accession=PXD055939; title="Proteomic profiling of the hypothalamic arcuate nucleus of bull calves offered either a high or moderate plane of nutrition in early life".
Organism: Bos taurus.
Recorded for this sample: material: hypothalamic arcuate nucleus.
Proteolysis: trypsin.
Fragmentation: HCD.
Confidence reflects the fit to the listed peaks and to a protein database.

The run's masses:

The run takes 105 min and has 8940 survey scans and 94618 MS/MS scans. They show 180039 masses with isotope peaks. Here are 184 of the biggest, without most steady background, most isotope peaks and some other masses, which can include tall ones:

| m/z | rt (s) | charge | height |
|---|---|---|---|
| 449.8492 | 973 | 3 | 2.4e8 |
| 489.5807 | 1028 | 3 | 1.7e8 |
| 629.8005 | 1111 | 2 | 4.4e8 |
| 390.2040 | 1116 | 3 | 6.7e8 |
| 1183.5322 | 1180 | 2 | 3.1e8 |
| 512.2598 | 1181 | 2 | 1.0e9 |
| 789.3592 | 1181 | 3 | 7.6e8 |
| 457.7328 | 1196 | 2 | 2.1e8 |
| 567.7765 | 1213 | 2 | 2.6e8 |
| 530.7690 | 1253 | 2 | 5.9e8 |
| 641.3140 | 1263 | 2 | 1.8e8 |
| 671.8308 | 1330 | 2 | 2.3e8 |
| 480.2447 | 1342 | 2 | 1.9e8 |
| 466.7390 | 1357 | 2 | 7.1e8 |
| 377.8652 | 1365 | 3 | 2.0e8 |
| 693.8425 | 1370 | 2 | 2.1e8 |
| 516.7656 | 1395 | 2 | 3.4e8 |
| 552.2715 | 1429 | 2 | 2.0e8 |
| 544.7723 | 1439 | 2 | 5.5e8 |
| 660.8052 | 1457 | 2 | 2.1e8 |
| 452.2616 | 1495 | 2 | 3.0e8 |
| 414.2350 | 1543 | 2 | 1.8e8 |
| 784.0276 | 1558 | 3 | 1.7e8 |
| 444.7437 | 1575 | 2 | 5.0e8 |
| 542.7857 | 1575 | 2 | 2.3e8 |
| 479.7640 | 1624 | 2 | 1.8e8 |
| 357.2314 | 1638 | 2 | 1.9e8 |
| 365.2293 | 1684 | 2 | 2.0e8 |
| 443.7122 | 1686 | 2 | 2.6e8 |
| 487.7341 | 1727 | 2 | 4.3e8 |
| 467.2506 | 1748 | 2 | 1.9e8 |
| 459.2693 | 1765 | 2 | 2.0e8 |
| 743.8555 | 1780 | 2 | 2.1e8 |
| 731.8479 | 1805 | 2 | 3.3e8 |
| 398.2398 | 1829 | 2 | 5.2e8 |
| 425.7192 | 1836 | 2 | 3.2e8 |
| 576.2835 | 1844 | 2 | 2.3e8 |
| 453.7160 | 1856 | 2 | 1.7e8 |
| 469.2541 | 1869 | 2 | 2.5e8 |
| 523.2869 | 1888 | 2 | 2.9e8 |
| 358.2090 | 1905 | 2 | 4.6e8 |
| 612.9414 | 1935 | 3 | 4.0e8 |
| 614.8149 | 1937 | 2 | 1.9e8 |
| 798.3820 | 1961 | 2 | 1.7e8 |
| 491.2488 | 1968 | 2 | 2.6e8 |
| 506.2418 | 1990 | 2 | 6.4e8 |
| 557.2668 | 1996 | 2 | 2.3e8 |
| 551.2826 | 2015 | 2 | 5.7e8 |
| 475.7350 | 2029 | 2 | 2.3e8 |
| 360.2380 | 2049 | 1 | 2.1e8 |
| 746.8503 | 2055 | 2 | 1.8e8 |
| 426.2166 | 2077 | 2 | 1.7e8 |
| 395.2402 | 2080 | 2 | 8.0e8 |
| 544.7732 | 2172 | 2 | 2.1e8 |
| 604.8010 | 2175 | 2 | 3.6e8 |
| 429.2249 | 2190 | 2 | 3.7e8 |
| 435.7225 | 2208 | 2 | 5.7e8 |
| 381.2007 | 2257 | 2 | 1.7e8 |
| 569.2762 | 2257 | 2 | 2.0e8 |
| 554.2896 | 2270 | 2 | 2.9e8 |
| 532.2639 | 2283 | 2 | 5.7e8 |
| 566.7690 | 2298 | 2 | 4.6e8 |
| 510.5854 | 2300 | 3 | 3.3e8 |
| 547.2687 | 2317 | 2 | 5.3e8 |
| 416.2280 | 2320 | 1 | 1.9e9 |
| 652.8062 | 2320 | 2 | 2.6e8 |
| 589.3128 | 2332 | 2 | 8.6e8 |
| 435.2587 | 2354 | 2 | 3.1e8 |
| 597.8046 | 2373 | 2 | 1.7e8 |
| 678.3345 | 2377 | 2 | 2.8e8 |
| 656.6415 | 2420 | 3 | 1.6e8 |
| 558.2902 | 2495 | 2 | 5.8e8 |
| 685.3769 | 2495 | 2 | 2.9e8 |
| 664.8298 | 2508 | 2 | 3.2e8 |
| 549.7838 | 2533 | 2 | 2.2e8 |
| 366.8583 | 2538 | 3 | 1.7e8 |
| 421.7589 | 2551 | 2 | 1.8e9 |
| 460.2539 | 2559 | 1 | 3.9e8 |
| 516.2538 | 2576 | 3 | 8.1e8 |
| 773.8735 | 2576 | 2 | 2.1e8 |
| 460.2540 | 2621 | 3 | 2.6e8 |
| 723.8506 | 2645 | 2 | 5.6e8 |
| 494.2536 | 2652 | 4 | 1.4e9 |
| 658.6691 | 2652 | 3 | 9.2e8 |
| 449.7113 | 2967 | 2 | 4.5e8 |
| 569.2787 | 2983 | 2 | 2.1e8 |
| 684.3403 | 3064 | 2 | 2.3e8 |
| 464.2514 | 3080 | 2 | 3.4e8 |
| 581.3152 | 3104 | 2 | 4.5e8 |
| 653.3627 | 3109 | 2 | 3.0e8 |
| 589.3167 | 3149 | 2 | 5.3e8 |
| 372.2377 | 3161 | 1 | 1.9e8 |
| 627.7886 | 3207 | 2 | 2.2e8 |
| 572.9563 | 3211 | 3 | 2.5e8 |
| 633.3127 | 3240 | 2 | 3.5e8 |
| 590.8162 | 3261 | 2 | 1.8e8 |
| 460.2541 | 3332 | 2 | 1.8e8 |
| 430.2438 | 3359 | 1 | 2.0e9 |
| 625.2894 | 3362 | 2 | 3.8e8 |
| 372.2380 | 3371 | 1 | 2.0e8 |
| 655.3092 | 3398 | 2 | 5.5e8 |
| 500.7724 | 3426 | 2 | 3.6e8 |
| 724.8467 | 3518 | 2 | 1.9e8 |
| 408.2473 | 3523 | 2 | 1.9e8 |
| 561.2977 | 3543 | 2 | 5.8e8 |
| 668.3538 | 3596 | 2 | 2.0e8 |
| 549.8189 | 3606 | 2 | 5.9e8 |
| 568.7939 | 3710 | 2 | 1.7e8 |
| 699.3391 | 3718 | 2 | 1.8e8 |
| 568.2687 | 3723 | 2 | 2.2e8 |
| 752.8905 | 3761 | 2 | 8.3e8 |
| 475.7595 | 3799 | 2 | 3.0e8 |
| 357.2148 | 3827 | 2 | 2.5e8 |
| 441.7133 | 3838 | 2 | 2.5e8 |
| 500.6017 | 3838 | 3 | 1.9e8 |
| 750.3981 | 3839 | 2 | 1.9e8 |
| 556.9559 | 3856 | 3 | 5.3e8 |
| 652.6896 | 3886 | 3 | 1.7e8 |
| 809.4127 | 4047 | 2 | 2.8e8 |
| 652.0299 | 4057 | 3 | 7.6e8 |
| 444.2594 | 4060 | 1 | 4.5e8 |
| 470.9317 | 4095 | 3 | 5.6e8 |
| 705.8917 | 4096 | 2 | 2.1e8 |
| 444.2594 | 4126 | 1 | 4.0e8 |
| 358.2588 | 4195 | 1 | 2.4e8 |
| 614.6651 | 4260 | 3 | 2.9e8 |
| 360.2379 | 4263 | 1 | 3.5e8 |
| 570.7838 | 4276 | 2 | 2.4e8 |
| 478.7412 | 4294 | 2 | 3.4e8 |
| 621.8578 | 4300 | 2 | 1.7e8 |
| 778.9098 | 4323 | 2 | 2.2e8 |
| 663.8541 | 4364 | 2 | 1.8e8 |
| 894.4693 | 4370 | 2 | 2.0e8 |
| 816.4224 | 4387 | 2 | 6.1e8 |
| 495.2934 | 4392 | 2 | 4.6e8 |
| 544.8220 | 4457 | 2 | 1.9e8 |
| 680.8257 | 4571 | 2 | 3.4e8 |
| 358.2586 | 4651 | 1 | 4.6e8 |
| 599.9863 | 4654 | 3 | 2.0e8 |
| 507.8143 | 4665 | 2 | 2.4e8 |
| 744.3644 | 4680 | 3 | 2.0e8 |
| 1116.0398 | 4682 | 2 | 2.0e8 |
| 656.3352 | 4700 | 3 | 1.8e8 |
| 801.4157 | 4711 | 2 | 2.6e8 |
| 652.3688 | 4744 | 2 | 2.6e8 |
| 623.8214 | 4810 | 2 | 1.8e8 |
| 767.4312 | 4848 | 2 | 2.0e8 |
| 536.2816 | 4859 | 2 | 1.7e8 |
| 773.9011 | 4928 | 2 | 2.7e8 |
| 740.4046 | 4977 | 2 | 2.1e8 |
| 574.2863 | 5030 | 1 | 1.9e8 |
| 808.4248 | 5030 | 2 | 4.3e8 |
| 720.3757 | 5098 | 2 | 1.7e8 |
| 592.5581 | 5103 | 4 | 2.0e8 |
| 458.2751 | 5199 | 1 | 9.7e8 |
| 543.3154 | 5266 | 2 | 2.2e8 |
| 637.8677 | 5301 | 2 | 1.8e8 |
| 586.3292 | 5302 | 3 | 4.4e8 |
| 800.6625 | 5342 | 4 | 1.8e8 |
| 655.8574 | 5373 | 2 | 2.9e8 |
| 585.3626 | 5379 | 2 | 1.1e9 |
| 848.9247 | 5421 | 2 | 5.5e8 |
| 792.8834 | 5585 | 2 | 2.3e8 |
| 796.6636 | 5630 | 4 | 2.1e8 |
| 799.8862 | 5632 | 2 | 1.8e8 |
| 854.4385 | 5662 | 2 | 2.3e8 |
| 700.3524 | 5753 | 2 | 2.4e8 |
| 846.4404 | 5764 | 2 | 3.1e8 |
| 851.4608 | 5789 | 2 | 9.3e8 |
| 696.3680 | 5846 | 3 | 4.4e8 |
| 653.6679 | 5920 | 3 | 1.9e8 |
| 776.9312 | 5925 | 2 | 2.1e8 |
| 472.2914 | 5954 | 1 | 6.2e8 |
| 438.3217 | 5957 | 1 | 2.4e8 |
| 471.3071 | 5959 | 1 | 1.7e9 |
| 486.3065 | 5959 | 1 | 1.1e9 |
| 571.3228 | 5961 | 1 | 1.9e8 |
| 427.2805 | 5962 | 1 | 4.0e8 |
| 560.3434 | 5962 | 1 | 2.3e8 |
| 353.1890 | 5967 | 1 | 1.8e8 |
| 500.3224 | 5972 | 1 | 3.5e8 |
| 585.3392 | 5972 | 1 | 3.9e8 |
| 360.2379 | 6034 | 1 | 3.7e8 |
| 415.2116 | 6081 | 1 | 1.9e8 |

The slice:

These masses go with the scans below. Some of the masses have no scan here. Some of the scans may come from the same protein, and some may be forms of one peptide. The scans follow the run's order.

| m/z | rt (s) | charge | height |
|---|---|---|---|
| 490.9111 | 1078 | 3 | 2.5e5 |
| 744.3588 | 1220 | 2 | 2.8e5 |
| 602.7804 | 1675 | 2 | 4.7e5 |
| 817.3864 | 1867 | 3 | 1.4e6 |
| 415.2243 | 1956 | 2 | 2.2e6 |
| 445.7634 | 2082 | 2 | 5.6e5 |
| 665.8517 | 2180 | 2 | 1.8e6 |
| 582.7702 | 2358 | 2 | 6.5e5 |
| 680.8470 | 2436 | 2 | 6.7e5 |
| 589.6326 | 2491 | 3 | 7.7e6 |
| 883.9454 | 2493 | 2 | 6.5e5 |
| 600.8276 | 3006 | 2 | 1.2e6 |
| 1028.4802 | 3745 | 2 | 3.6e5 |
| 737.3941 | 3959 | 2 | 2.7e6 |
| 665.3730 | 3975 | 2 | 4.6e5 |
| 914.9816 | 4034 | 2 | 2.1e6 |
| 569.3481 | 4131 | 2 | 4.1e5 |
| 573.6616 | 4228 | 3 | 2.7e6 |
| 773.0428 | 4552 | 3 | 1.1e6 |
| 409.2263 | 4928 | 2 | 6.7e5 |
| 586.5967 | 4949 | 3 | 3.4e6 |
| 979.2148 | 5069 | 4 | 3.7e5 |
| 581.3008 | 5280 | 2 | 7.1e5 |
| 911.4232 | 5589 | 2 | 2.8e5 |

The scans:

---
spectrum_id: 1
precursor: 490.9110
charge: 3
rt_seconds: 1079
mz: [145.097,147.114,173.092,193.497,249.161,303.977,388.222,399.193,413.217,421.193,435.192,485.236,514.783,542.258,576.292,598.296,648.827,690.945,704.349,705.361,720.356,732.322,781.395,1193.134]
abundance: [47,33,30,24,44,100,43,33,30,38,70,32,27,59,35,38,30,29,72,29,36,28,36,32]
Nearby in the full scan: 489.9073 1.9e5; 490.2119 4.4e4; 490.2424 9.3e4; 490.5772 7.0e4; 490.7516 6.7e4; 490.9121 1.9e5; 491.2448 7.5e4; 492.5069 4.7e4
Interpretation: TDRTEEHLTPGSK [probable, 90%]
Identified fragments: 147.114 -> y1+, 388.222 -> y4+, 732.322 -> b6+, 435.192 -> b7++, 542.258 -> b9++, 485.236 -> prec-NH3+++

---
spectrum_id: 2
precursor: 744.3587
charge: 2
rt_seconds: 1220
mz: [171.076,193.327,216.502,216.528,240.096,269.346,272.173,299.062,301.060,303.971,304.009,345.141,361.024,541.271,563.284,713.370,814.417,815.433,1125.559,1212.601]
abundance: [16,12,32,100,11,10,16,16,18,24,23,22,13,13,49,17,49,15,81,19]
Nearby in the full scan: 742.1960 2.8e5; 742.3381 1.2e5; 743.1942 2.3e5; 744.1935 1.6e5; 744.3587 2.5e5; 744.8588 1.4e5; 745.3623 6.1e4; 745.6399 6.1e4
Interpretation: SSTSPDVTQGQQPR [probable, 90%]
Identified fragments: 272.173 -> y2+, 713.370 -> y6+, 814.417 -> y7+, 1125.559 -> y10+, 563.284 -> y10++, 1212.601 -> y11+, 345.141 -> b4-H2O+

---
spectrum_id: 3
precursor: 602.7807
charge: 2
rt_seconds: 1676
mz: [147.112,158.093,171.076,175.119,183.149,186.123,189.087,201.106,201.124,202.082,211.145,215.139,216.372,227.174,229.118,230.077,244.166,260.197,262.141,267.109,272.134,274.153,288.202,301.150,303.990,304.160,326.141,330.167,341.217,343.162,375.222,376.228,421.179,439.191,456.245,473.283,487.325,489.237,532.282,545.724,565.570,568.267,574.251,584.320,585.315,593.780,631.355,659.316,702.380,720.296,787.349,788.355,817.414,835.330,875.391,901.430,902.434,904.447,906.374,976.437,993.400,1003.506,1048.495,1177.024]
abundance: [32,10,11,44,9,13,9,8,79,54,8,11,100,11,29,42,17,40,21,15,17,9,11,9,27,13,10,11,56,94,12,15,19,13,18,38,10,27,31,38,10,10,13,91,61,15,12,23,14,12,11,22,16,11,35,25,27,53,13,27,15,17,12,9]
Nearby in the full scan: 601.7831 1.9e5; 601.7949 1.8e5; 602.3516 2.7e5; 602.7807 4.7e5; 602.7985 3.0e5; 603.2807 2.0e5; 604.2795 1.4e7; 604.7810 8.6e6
Interpretation: DLTSESAC(cam)PPK [confident, 99%]
Identified fragments: 147.112 -> y1+, 244.166 -> y2+, 341.217 -> y3+, 659.316 -> y6+, 788.355 -> y7+, 875.391 -> y8+, 976.437 -> y9+, 229.118 -> b2+, 330.167 -> b3+, 201.124 -> a2+

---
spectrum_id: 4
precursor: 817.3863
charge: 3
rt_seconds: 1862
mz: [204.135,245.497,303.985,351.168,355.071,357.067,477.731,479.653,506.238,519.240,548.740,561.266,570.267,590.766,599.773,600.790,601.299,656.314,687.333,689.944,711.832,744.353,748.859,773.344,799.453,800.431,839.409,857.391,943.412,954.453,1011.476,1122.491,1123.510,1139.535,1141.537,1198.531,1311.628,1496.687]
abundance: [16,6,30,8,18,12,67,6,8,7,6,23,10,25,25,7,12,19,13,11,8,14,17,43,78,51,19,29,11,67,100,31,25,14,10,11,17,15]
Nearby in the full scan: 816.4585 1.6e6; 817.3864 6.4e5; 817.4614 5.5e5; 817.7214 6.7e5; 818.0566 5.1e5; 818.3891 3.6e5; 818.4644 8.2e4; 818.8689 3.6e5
Interpretation: not identified

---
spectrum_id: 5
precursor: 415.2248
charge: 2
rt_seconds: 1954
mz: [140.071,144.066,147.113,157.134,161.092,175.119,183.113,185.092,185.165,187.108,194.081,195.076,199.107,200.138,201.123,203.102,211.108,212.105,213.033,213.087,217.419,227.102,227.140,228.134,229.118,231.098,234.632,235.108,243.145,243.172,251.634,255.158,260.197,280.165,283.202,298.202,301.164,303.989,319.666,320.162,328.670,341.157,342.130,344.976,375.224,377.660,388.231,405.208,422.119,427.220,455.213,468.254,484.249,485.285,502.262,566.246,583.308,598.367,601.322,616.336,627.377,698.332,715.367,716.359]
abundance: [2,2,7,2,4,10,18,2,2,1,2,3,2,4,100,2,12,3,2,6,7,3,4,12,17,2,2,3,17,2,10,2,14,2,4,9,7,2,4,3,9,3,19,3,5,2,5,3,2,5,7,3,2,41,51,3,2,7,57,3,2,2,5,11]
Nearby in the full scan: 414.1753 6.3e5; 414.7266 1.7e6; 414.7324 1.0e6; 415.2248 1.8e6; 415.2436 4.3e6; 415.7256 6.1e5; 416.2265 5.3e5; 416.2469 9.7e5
Interpretation: LDVPTER [likely, 70%]
Identified fragments: 175.119 -> y1+, 405.208 -> y3+, 502.262 -> y4+, 251.634 -> y4++, 601.322 -> y5+, 301.164 -> y5++, 716.359 -> y6+, 229.118 -> b2+, 484.249 -> y4-H2O+, 211.108 -> b2-H2O+, 201.123 -> a2+, 199.107 -> int PT, 203.102 -> int TE-CO, 213.087 -> int TE-H2O, 231.098 -> int TE, 427.220 -> int VPTE

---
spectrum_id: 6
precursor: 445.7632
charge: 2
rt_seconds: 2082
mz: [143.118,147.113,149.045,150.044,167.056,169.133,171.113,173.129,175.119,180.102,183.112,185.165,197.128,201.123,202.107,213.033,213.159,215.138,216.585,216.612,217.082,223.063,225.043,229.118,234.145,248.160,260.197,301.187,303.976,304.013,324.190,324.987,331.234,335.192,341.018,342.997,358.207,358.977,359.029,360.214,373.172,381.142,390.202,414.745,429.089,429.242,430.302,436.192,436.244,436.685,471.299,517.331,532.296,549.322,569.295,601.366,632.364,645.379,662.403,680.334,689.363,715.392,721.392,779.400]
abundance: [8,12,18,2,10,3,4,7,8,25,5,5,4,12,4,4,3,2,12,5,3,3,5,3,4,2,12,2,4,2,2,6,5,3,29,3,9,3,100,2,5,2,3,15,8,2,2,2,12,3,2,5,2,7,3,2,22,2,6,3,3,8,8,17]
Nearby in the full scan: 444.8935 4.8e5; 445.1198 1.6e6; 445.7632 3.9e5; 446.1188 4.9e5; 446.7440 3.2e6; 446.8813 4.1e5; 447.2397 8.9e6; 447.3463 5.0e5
Interpretation: EVLLTTSK [probable, 90%]
Identified fragments: 147.113 -> y1+, 234.145 -> y2+, 335.192 -> y3+, 436.244 -> y4+, 549.322 -> y5+, 662.403 -> y6+, 229.118 -> b2+, 532.296 -> y5-NH3+, 645.379 -> y6-NH3+, 324.190 -> b3-H2O+, 201.123 -> a2+

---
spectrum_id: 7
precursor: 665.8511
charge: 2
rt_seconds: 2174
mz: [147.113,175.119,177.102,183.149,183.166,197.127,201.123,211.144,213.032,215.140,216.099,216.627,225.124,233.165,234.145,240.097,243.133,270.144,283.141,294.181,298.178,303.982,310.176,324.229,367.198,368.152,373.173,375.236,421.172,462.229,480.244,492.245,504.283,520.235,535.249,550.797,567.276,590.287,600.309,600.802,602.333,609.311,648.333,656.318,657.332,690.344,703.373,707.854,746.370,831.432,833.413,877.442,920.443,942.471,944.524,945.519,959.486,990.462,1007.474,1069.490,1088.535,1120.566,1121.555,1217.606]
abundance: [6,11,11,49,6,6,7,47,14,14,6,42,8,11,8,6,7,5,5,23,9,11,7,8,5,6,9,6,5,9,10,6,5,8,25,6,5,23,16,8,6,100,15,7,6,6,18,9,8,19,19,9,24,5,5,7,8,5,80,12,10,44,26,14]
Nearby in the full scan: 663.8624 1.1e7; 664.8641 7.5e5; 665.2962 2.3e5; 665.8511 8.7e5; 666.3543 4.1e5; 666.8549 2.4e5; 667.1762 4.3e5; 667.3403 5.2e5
Interpretation: IPLSSSNQEISR [confident, 99%]
Identified fragments: 175.119 -> y1+, 375.236 -> y3+, 504.283 -> y4+, 833.413 -> y7+, 920.443 -> y8+, 1007.474 -> y9+, 1120.566 -> y10+, 1217.606 -> y11+, 609.311 -> y11++, 211.144 -> b2+, 324.229 -> b3+, 600.309 -> y11-H2O++, 600.802 -> y11-NH3++, 183.149 -> a2+, 657.332 -> prec-NH3++, 201.123 -> int LS, 215.140 -> int EI-CO, 225.124 -> int EI-H2O, 243.133 -> int EI, 298.178 -> int PLS

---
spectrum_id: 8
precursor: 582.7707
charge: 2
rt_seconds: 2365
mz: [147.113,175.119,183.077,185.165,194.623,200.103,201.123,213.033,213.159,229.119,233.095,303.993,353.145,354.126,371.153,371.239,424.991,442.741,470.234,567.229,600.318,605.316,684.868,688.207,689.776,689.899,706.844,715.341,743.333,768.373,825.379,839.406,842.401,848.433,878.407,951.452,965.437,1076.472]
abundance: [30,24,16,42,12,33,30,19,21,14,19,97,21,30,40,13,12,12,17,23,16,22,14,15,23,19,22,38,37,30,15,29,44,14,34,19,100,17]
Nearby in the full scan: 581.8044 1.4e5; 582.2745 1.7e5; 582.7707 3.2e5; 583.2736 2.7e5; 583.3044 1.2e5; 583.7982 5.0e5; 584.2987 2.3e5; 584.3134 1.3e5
Interpretation: AQSYDYVYR [confident, 99%]
Identified fragments: 175.119 -> y1+, 600.318 -> y4+, 715.341 -> y5+, 878.407 -> y6+, 965.437 -> y7+, 200.103 -> b2+, 1076.472 -> y8-NH3+, 183.077 -> b2-NH3+

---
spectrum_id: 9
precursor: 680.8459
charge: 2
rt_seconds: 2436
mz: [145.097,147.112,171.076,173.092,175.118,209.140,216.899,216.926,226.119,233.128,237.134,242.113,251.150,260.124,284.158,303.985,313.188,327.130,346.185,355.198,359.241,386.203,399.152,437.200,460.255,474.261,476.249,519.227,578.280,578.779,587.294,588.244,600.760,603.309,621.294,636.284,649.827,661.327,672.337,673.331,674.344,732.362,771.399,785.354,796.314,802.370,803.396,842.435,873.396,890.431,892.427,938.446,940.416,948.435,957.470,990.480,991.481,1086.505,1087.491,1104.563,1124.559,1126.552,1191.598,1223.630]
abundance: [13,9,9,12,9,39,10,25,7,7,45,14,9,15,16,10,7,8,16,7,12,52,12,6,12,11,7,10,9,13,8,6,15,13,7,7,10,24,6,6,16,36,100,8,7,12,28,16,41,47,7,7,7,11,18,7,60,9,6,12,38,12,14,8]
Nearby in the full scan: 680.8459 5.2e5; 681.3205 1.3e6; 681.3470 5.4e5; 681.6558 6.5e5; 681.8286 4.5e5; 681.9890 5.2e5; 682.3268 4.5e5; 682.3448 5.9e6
Interpretation: HVSVNFVQDTSK [probable, 90%]
Identified fragments: 147.112 -> y1+, 578.280 -> y5+, 938.446 -> y8+, 1124.559 -> y10+, 1223.630 -> y11+, 237.134 -> b2+, 603.309 -> y11-H2O++, 209.140 -> a2+, 672.337 -> prec-NH3++

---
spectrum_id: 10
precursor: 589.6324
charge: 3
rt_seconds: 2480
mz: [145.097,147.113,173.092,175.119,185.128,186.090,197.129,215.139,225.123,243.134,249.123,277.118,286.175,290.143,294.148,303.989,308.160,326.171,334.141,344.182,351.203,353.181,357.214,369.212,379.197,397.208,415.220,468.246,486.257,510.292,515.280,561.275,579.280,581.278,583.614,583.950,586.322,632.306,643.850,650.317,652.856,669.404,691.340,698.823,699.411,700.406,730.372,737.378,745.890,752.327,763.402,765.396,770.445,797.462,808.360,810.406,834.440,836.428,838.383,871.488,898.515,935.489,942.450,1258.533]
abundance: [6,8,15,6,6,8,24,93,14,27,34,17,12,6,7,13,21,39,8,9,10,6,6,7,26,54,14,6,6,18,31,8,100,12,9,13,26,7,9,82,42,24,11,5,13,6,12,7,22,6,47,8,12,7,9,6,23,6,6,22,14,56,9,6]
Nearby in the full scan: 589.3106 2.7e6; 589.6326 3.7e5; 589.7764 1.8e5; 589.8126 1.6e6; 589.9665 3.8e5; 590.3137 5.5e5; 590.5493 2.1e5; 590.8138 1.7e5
Interpretation: FEGEPATHTQPGVQLR [confident, 99%]
Identified fragments: 175.119 -> y1+, 669.404 -> y6+, 797.462 -> y7+, 898.515 -> y8+, 652.856 -> y12++, 745.890 -> y14++, 810.406 -> y15++, 277.118 -> b2+, 334.141 -> b3+, 643.850 -> y12-H2O++, 737.378 -> y14-NH3++, 249.123 -> a2+
Apparently also in the isolation window: EITALAPSTM(ox)K (2+, m/z 589.31): 147.113 -> y1+, 243.134 -> b2+, 294.148 -> y2+, 344.182 -> b3+, 415.220 -> b4+, 579.280 -> y5+, 650.317 -> y6+, 763.402 -> y7+, 834.440 -> y8+, 935.489 -> y9+

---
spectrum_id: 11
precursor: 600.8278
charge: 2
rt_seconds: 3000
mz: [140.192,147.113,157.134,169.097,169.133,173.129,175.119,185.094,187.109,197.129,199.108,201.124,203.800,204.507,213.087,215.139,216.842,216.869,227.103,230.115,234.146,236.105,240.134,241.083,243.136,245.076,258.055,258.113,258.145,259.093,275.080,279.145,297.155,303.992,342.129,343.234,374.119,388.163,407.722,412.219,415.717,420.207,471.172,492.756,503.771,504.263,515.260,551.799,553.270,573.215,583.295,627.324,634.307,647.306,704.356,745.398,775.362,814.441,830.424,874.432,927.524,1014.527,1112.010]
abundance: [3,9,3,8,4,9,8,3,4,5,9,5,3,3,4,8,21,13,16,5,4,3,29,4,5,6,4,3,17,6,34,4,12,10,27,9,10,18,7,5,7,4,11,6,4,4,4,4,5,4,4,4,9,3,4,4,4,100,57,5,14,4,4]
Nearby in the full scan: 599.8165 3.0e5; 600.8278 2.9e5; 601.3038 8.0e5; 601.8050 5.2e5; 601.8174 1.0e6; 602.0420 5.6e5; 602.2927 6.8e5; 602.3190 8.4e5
Interpretation: VSALPVVDESGK [confident, 99%]
Identified fragments: 147.113 -> y1+, 420.207 -> y4+, 634.307 -> y6+, 830.424 -> y8+, 415.717 -> y8++, 1014.527 -> y10+, 187.109 -> b2+, 258.145 -> b3+, 169.097 -> b2-H2O+, 240.134 -> b3-H2O+

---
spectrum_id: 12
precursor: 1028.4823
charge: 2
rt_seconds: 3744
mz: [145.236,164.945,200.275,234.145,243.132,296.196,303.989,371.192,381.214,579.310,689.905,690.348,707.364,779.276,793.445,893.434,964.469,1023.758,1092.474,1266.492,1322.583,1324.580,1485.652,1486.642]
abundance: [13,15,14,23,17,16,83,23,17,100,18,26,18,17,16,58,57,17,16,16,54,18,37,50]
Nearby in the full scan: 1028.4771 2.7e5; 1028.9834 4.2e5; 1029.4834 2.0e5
Interpretation: LSLEQYDNEAGEQPTFSK [probable, 90%]
Identified fragments: 234.145 -> y2+, 381.214 -> y3+, 579.310 -> y5+, 707.364 -> y6+, 893.434 -> y8+, 964.469 -> y9+, 1322.583 -> y12+, 1485.652 -> y13+, 1092.474 -> b9+, 690.348 -> y6-NH3+, 296.196 -> b3-H2O+, 243.132 -> int LE, 371.192 -> int LEQ

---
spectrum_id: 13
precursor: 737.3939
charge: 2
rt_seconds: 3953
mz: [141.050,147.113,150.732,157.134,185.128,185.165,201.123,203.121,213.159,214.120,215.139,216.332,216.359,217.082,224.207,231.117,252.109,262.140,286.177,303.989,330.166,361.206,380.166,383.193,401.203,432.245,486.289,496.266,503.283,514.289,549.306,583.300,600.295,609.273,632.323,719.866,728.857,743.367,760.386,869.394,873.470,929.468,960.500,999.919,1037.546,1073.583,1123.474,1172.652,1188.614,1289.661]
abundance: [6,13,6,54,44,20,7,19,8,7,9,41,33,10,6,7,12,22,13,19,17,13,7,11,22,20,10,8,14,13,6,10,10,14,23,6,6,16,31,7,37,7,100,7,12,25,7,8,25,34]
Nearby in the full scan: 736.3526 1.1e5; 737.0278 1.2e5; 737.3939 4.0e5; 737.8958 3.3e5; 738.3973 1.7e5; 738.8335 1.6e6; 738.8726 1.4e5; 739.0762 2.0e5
Interpretation: ALTDLSLQEAAVDK [confident, 99%]
Identified fragments: 147.113 -> y1+, 262.140 -> y2+, 361.206 -> y3+, 432.245 -> y4+, 503.283 -> y5+, 632.323 -> y6+, 760.386 -> y7+, 873.470 -> y8+, 960.500 -> y9+, 1073.583 -> y10+, 1188.614 -> y11+, 1289.661 -> y12+, 185.128 -> b2+, 286.177 -> b3+, 401.203 -> b4+, 514.289 -> b5+, 383.193 -> b4-H2O+, 157.134 -> a2+, 486.289 -> a5+, 201.123 -> int LS, 215.139 -> int LT, 217.082 -> int TD, 330.166 -> int LTD

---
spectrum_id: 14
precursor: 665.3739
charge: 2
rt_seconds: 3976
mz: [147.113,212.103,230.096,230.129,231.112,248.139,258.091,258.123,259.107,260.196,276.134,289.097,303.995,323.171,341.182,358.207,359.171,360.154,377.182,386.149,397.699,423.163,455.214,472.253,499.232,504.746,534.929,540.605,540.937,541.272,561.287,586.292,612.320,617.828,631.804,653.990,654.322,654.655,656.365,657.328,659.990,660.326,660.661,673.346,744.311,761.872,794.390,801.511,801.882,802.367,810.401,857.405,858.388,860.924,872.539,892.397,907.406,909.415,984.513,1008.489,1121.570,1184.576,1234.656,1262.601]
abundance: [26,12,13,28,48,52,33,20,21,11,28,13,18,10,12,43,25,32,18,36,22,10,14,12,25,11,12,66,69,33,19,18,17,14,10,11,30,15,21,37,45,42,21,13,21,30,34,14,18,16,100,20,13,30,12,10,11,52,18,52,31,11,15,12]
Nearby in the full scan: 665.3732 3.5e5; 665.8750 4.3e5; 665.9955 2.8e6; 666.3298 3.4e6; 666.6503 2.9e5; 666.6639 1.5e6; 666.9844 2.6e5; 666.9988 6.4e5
Interpretation: QNNTAIESVILK [probable, 90%]
Identified fragments: 147.113 -> y1+, 260.196 -> y2+, 801.511 -> y7+, 872.539 -> y8+, 858.388 -> b8+, 656.365 -> prec-H2O++
Apparently also in the isolation window: QFTPC(cam)QLLVDHANNPNK (3+, m/z 666.00): 276.134 -> b2+, 358.207 -> y3+, 377.182 -> b3+, 472.253 -> y4+, 586.292 -> y5+, 657.328 -> y6+, 794.390 -> y7+, 909.415 -> y8+, 1008.489 -> y9+, 1121.570 -> y10+, 1234.656 -> y11+

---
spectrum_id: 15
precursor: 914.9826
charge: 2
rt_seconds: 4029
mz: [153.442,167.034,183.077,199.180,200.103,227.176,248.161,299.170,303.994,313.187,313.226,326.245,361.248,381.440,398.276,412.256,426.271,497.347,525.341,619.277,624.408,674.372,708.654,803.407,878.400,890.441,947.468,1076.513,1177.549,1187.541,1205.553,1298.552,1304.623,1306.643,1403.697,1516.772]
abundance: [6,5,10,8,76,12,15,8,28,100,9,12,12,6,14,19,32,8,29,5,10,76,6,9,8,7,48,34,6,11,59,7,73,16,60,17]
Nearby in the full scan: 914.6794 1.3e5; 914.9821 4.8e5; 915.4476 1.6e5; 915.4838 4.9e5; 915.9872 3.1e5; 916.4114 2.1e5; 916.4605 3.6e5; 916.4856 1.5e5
Interpretation: AQLIVVEEGSEPSELTK [confident, 99%]
Identified fragments: 248.161 -> y2+, 361.248 -> y3+, 674.372 -> y6+, 803.407 -> y7+, 890.441 -> y8+, 947.468 -> y9+, 1076.513 -> y10+, 1205.553 -> y11+, 1304.623 -> y12+, 1403.697 -> y13+, 1516.772 -> y14+, 200.103 -> b2+, 313.187 -> b3+, 426.271 -> b4+, 525.341 -> b5+, 624.408 -> b6+, 1187.541 -> y11-H2O+, 183.077 -> b2-NH3+, 398.276 -> a4+, 497.347 -> a5+, 199.180 -> int LI-CO, 227.176 -> int LI, 326.245 -> int LIV

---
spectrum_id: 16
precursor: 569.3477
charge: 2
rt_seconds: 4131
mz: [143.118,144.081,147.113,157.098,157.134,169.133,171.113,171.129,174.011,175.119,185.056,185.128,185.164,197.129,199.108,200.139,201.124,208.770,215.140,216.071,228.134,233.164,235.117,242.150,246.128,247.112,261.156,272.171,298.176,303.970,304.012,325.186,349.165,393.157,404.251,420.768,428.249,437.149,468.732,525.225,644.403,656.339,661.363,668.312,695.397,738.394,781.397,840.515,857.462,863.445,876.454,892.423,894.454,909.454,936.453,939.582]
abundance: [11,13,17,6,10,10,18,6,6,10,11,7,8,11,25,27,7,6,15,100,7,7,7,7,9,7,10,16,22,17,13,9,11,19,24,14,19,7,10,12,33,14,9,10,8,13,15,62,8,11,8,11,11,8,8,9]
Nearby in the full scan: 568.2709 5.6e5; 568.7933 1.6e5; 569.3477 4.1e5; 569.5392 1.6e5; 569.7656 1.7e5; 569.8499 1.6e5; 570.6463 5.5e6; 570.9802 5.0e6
Interpretation: TPVPVPLSSIK [probable, 90%]
Identified fragments: 147.113 -> y1+, 644.403 -> y6+, 840.515 -> y8+, 420.768 -> y8++, 939.582 -> y9+, 199.108 -> b2+, 298.176 -> b3+, 171.113 -> a2+

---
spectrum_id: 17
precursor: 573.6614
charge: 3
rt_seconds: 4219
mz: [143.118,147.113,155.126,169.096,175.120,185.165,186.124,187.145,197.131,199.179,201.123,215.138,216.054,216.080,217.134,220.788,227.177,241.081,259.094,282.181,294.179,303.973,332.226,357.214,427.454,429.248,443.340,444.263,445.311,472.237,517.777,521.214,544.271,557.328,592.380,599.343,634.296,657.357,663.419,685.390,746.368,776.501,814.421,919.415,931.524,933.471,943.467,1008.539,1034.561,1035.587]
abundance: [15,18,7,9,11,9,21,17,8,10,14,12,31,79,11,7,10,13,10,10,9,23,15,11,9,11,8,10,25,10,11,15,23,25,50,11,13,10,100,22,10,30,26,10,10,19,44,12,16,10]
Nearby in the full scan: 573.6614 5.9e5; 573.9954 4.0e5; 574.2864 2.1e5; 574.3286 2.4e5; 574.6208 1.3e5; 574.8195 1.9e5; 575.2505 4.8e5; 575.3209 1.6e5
Interpretation: RPLPAKIEDAEAPRR [likely, 80%]
Identified fragments: 175.120 -> y1+, 814.421 -> y7+, 943.467 -> y8+, 472.237 -> y8++, 663.419 -> b6+, 776.501 -> b7+, 282.181 -> int LPA

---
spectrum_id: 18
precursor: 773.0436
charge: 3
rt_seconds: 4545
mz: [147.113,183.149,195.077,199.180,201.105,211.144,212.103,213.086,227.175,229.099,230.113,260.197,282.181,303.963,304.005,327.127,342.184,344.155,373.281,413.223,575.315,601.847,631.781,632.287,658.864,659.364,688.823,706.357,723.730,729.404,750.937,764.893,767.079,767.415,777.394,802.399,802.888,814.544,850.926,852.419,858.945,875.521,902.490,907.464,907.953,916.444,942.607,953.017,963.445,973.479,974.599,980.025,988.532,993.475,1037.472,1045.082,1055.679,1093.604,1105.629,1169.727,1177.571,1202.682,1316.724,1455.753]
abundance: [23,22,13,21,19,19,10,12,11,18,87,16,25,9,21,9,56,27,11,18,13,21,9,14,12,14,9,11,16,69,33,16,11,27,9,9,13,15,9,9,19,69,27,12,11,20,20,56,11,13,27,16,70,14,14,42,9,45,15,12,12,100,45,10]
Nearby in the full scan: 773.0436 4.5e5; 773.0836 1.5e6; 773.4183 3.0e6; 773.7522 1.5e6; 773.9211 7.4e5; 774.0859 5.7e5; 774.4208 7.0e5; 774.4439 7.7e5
Interpretation: ILQDYIEHQVDDAAMASAAQK [probable, 90%]
Identified fragments: 147.113 -> y1+, 575.315 -> y6+, 706.357 -> y7+, 777.394 -> y8+, 227.175 -> b2+, 1037.472 -> y19-NH3++, 199.180 -> a2+
Apparently also in the isolation window: MPLATSTDHGHNLQTVQLLIK (3+, m/z 773.08): 229.099 -> b2+, 260.197 -> y2+, 342.184 -> b3+, 373.281 -> y3+, 413.223 -> b4+, 814.544 -> y7+, 1055.679 -> y9+, 1169.727 -> y10+

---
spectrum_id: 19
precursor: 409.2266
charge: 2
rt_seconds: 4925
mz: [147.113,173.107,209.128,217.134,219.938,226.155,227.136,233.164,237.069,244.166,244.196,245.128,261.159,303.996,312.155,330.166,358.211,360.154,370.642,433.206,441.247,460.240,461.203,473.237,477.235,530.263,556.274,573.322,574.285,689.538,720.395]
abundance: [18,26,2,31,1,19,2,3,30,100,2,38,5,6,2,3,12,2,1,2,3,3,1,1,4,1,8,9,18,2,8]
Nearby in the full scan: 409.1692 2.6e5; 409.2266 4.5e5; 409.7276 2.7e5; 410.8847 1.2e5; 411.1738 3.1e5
Interpretation: PFIN(deam)TPK [possible, 60%]; else FPIN(deam)TPK [unlikely, 15%]
Identified fragments, taking the likeliest candidate: 147.113 -> y1+, 244.166 -> y2+, 460.240 -> y4+, 573.322 -> y5+, 720.395 -> y6+, 245.128 -> b2+, 358.211 -> b3+, 473.237 -> b4+, 574.285 -> b5+, 226.155 -> y2-H2O+, 227.136 -> y2-NH3+, 556.274 -> b5-H2O+, 217.134 -> a2+, 233.164 -> int FI-CO, 261.159 -> int FI, 312.155 -> int IN(deam)T-H2O, 330.166 -> int IN(deam)T, 477.235 -> int FIN(deam)T

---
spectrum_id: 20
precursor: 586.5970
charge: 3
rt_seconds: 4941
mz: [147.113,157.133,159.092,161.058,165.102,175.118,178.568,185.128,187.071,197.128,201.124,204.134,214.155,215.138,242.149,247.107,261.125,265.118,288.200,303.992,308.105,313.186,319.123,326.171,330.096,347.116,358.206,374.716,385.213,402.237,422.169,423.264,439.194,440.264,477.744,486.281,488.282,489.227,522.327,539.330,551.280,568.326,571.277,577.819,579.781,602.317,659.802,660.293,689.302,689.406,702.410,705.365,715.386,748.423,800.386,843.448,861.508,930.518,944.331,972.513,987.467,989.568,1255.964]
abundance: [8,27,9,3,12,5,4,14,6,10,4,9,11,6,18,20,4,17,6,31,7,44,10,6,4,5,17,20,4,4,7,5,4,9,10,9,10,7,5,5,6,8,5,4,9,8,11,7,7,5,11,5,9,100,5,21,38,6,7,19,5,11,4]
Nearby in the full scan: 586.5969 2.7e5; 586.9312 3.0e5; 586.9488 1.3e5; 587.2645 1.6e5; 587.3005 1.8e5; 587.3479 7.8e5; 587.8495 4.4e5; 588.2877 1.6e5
Interpretation: EYFC(cam)WEGAFQHVGK [confident, 99%]
Identified fragments: 147.113 -> y1+, 204.134 -> y2+, 440.264 -> y4+, 568.326 -> y5+, 715.386 -> y6+, 843.448 -> y8+, 579.781 -> y10++, 659.802 -> y11++, 489.227 -> y12+++, 477.744 -> y9-H2O++, 571.277 -> y10-NH3++, 422.169 -> b3-H2O+, 265.118 -> a2+, 159.092 -> immonium W

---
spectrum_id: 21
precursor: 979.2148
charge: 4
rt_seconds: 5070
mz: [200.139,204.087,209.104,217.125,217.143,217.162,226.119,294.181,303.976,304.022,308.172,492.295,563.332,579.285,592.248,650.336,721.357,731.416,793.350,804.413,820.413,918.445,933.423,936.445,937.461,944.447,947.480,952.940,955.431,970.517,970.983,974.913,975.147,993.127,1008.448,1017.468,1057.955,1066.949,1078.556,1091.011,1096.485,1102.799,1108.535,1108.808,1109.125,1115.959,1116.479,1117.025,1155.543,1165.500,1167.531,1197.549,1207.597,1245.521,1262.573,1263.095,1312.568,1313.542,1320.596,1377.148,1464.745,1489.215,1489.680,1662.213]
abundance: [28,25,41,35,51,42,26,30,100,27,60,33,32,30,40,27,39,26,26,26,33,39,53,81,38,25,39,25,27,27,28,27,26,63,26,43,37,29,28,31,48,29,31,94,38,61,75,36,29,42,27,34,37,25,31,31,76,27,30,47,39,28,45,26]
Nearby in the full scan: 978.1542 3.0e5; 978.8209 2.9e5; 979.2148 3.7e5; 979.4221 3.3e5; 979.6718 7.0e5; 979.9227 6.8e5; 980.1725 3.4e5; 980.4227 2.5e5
Interpretation: HAEIQAASQPQLDSQEFQ(deam)DSLSDEEYAQIQHLTR [possible, 45%]; else HAEIQAASQPQLDSQEFQDSLSDEEYAQ(deam)IQHLTR [unlikely, 15%]; else HAEIQAASQPQLDSQEFQDSLSDEEYAQIQ(deam)HLTR [unlikely, 15%]; else HAEIQAASQPQLDSQEFQDSLSDEEYAQIQHLTR selected as M+1 [unlikely, 10%]
Identified fragments, taking the likeliest candidate: 952.940 -> y16++, 1017.468 -> y17++, 1091.011 -> y18++, 1155.543 -> y19++, 1263.095 -> y21++, 1320.596 -> y22++, 1377.148 -> y23++, 1489.680 -> y25++, 209.104 -> b2+, 226.119 -> b4++, 579.285 -> b5+, 650.336 -> b6+, 721.357 -> b7+, 936.445 -> b9+, 944.447 -> y16-NH3++, 918.445 -> b9-H2O+, 1197.549 -> b22-H2O++, 492.295 -> int IQHL

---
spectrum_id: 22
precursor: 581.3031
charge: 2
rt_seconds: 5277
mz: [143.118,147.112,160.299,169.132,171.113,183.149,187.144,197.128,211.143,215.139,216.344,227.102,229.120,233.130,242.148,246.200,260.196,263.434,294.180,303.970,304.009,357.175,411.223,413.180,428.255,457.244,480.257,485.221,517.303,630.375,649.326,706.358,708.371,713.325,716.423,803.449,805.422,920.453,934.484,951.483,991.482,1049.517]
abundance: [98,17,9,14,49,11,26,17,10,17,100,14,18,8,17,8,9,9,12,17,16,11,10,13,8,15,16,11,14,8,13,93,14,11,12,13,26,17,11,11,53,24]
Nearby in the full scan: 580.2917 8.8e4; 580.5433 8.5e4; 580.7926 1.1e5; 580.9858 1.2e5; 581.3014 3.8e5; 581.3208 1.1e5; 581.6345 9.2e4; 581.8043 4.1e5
Interpretation: GIADVPEWFK [confident, 99%]
Identified fragments: 147.112 -> y1+, 294.180 -> y2+, 480.257 -> y3+, 706.358 -> y5+, 805.422 -> y6+, 920.453 -> y7+, 991.482 -> y8+, 171.113 -> b2+, 242.148 -> b3+, 357.175 -> b4+, 143.118 -> a2+, 169.132 -> int VP-CO, 197.128 -> int VP, 227.102 -> int PE, 413.180 -> int PEW

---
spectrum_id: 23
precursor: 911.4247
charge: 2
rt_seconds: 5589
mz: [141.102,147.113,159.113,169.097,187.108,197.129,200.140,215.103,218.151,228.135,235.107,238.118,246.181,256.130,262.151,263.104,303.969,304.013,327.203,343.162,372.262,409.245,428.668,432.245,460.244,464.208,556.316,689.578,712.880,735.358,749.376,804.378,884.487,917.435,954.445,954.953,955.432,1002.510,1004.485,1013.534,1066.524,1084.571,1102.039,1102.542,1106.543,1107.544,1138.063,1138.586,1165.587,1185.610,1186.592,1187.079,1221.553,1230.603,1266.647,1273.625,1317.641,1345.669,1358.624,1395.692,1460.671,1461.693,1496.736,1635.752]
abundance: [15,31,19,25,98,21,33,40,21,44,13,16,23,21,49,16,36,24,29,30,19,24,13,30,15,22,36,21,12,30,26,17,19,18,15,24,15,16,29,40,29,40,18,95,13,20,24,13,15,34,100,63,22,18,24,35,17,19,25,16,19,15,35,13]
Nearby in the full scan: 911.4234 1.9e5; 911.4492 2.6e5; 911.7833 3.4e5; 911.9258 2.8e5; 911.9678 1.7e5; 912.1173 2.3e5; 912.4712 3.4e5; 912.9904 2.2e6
Interpretation: DVFDC(cam)TAENTLFYVK [confident, 99%]
Identified fragments: 147.113 -> y1+, 246.181 -> y2+, 409.245 -> y3+, 556.316 -> y4+, 884.487 -> y7+, 1013.534 -> y8+, 1084.571 -> y9+, 1185.610 -> y10+, 1460.671 -> y12+, 804.378 -> y13++, 215.103 -> b2+, 187.108 -> a2+
Apparently also in the isolation window: NLVTETVM(ox)QM(ox)LVDVAK (2+, m/z 911.97): 218.151 -> y2+, 228.135 -> b2+, 327.203 -> b3+, 432.245 -> y4+, 1066.524 -> y9+, 1266.647 -> y11+, 1395.692 -> y12+, 1496.736 -> y13+

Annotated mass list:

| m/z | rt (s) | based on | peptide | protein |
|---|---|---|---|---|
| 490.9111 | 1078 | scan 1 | TDRTEEHLTPGSK | TNS3 |
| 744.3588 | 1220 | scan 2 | SSTSPDVTQGQQPR | UBE2J1 |
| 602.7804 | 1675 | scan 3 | DLTSESAC(cam)PPK | PDZD8 |
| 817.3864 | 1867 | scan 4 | unknown | - |
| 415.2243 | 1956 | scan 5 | LDVPTER (uncertain) | ERMN, if the peptide is right |
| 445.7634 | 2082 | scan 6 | EVLLTTSK | DGKZ |
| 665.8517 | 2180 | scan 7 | IPLSSSNQEISR | ERMN |
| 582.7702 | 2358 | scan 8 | AQSYDYVYR | AACS |
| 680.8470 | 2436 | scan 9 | HVSVNFVQDTSK | TNS3 |
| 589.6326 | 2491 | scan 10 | FEGEPATHTQPGVQLR | SEPTIN6 |
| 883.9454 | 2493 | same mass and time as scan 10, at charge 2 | FEGEPATHTQPGVQLR | SEPTIN6 |
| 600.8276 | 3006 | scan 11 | VSALPVVDESGK | PRKAG2 |
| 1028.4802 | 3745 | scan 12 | LSLEQYDNEAGEQPTFSK | TNS3 |
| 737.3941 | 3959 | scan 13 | ALTDLSLQEAAVDK | ERMN |
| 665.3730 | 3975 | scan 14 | QNNTAIESVILK | DGKK |
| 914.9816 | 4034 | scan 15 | AQLIVVEEGSEPSELTK | SCIN |
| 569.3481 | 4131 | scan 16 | TPVPVPLSSIK | DGKK |
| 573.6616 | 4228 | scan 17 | RPLPAKIEDAEAPRR (uncertain) | GPR89A, if the peptide is right |
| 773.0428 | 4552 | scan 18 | ILQDYIEHQVDDAAMASAAQK | ASNS |
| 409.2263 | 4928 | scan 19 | PFIN(deam)TPK (uncertain) | - |
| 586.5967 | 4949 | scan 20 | EYFC(cam)WEGAFQHVGK | EEF1G |
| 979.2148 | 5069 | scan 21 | HAEIQAASQPQLDSQEFQ(deam)DSLSDEEYAQIQHLTR (modification uncertain) | DGKK |
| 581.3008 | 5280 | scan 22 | GIADVPEWFK | AACS |
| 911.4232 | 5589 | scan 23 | DVFDC(cam)TAENTLFYVK | P2RY12 |

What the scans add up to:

- Scans 1, 9 and 12: 3 peptides of Tensin 3 (TNS3, A0A3Q1MGZ2). These scans cover residues 633-645, 1004-1021 and 1382-1393 of its 1668 residues.
- Scans 7 and 13: 2 peptides of Ermin (ERMN, Q3ZBR9). These scans cover residues 92-105 and 117-128 of its 282 residues. Scan 5 may belong here too.
- Scans 8 and 22: 2 peptides of Acetoacetyl-CoA synthetase (AACS, A0A3Q1MCE5). These scans cover residues 86-95 and 416-424 of its 672 residues.
- Scans 14, 16 and 21: 3 peptides of Diacylglycerol kinase (DGKK, F1MCG9). These scans cover residues 162-172, 653-664 and 1005-1038 of its 1226 residues.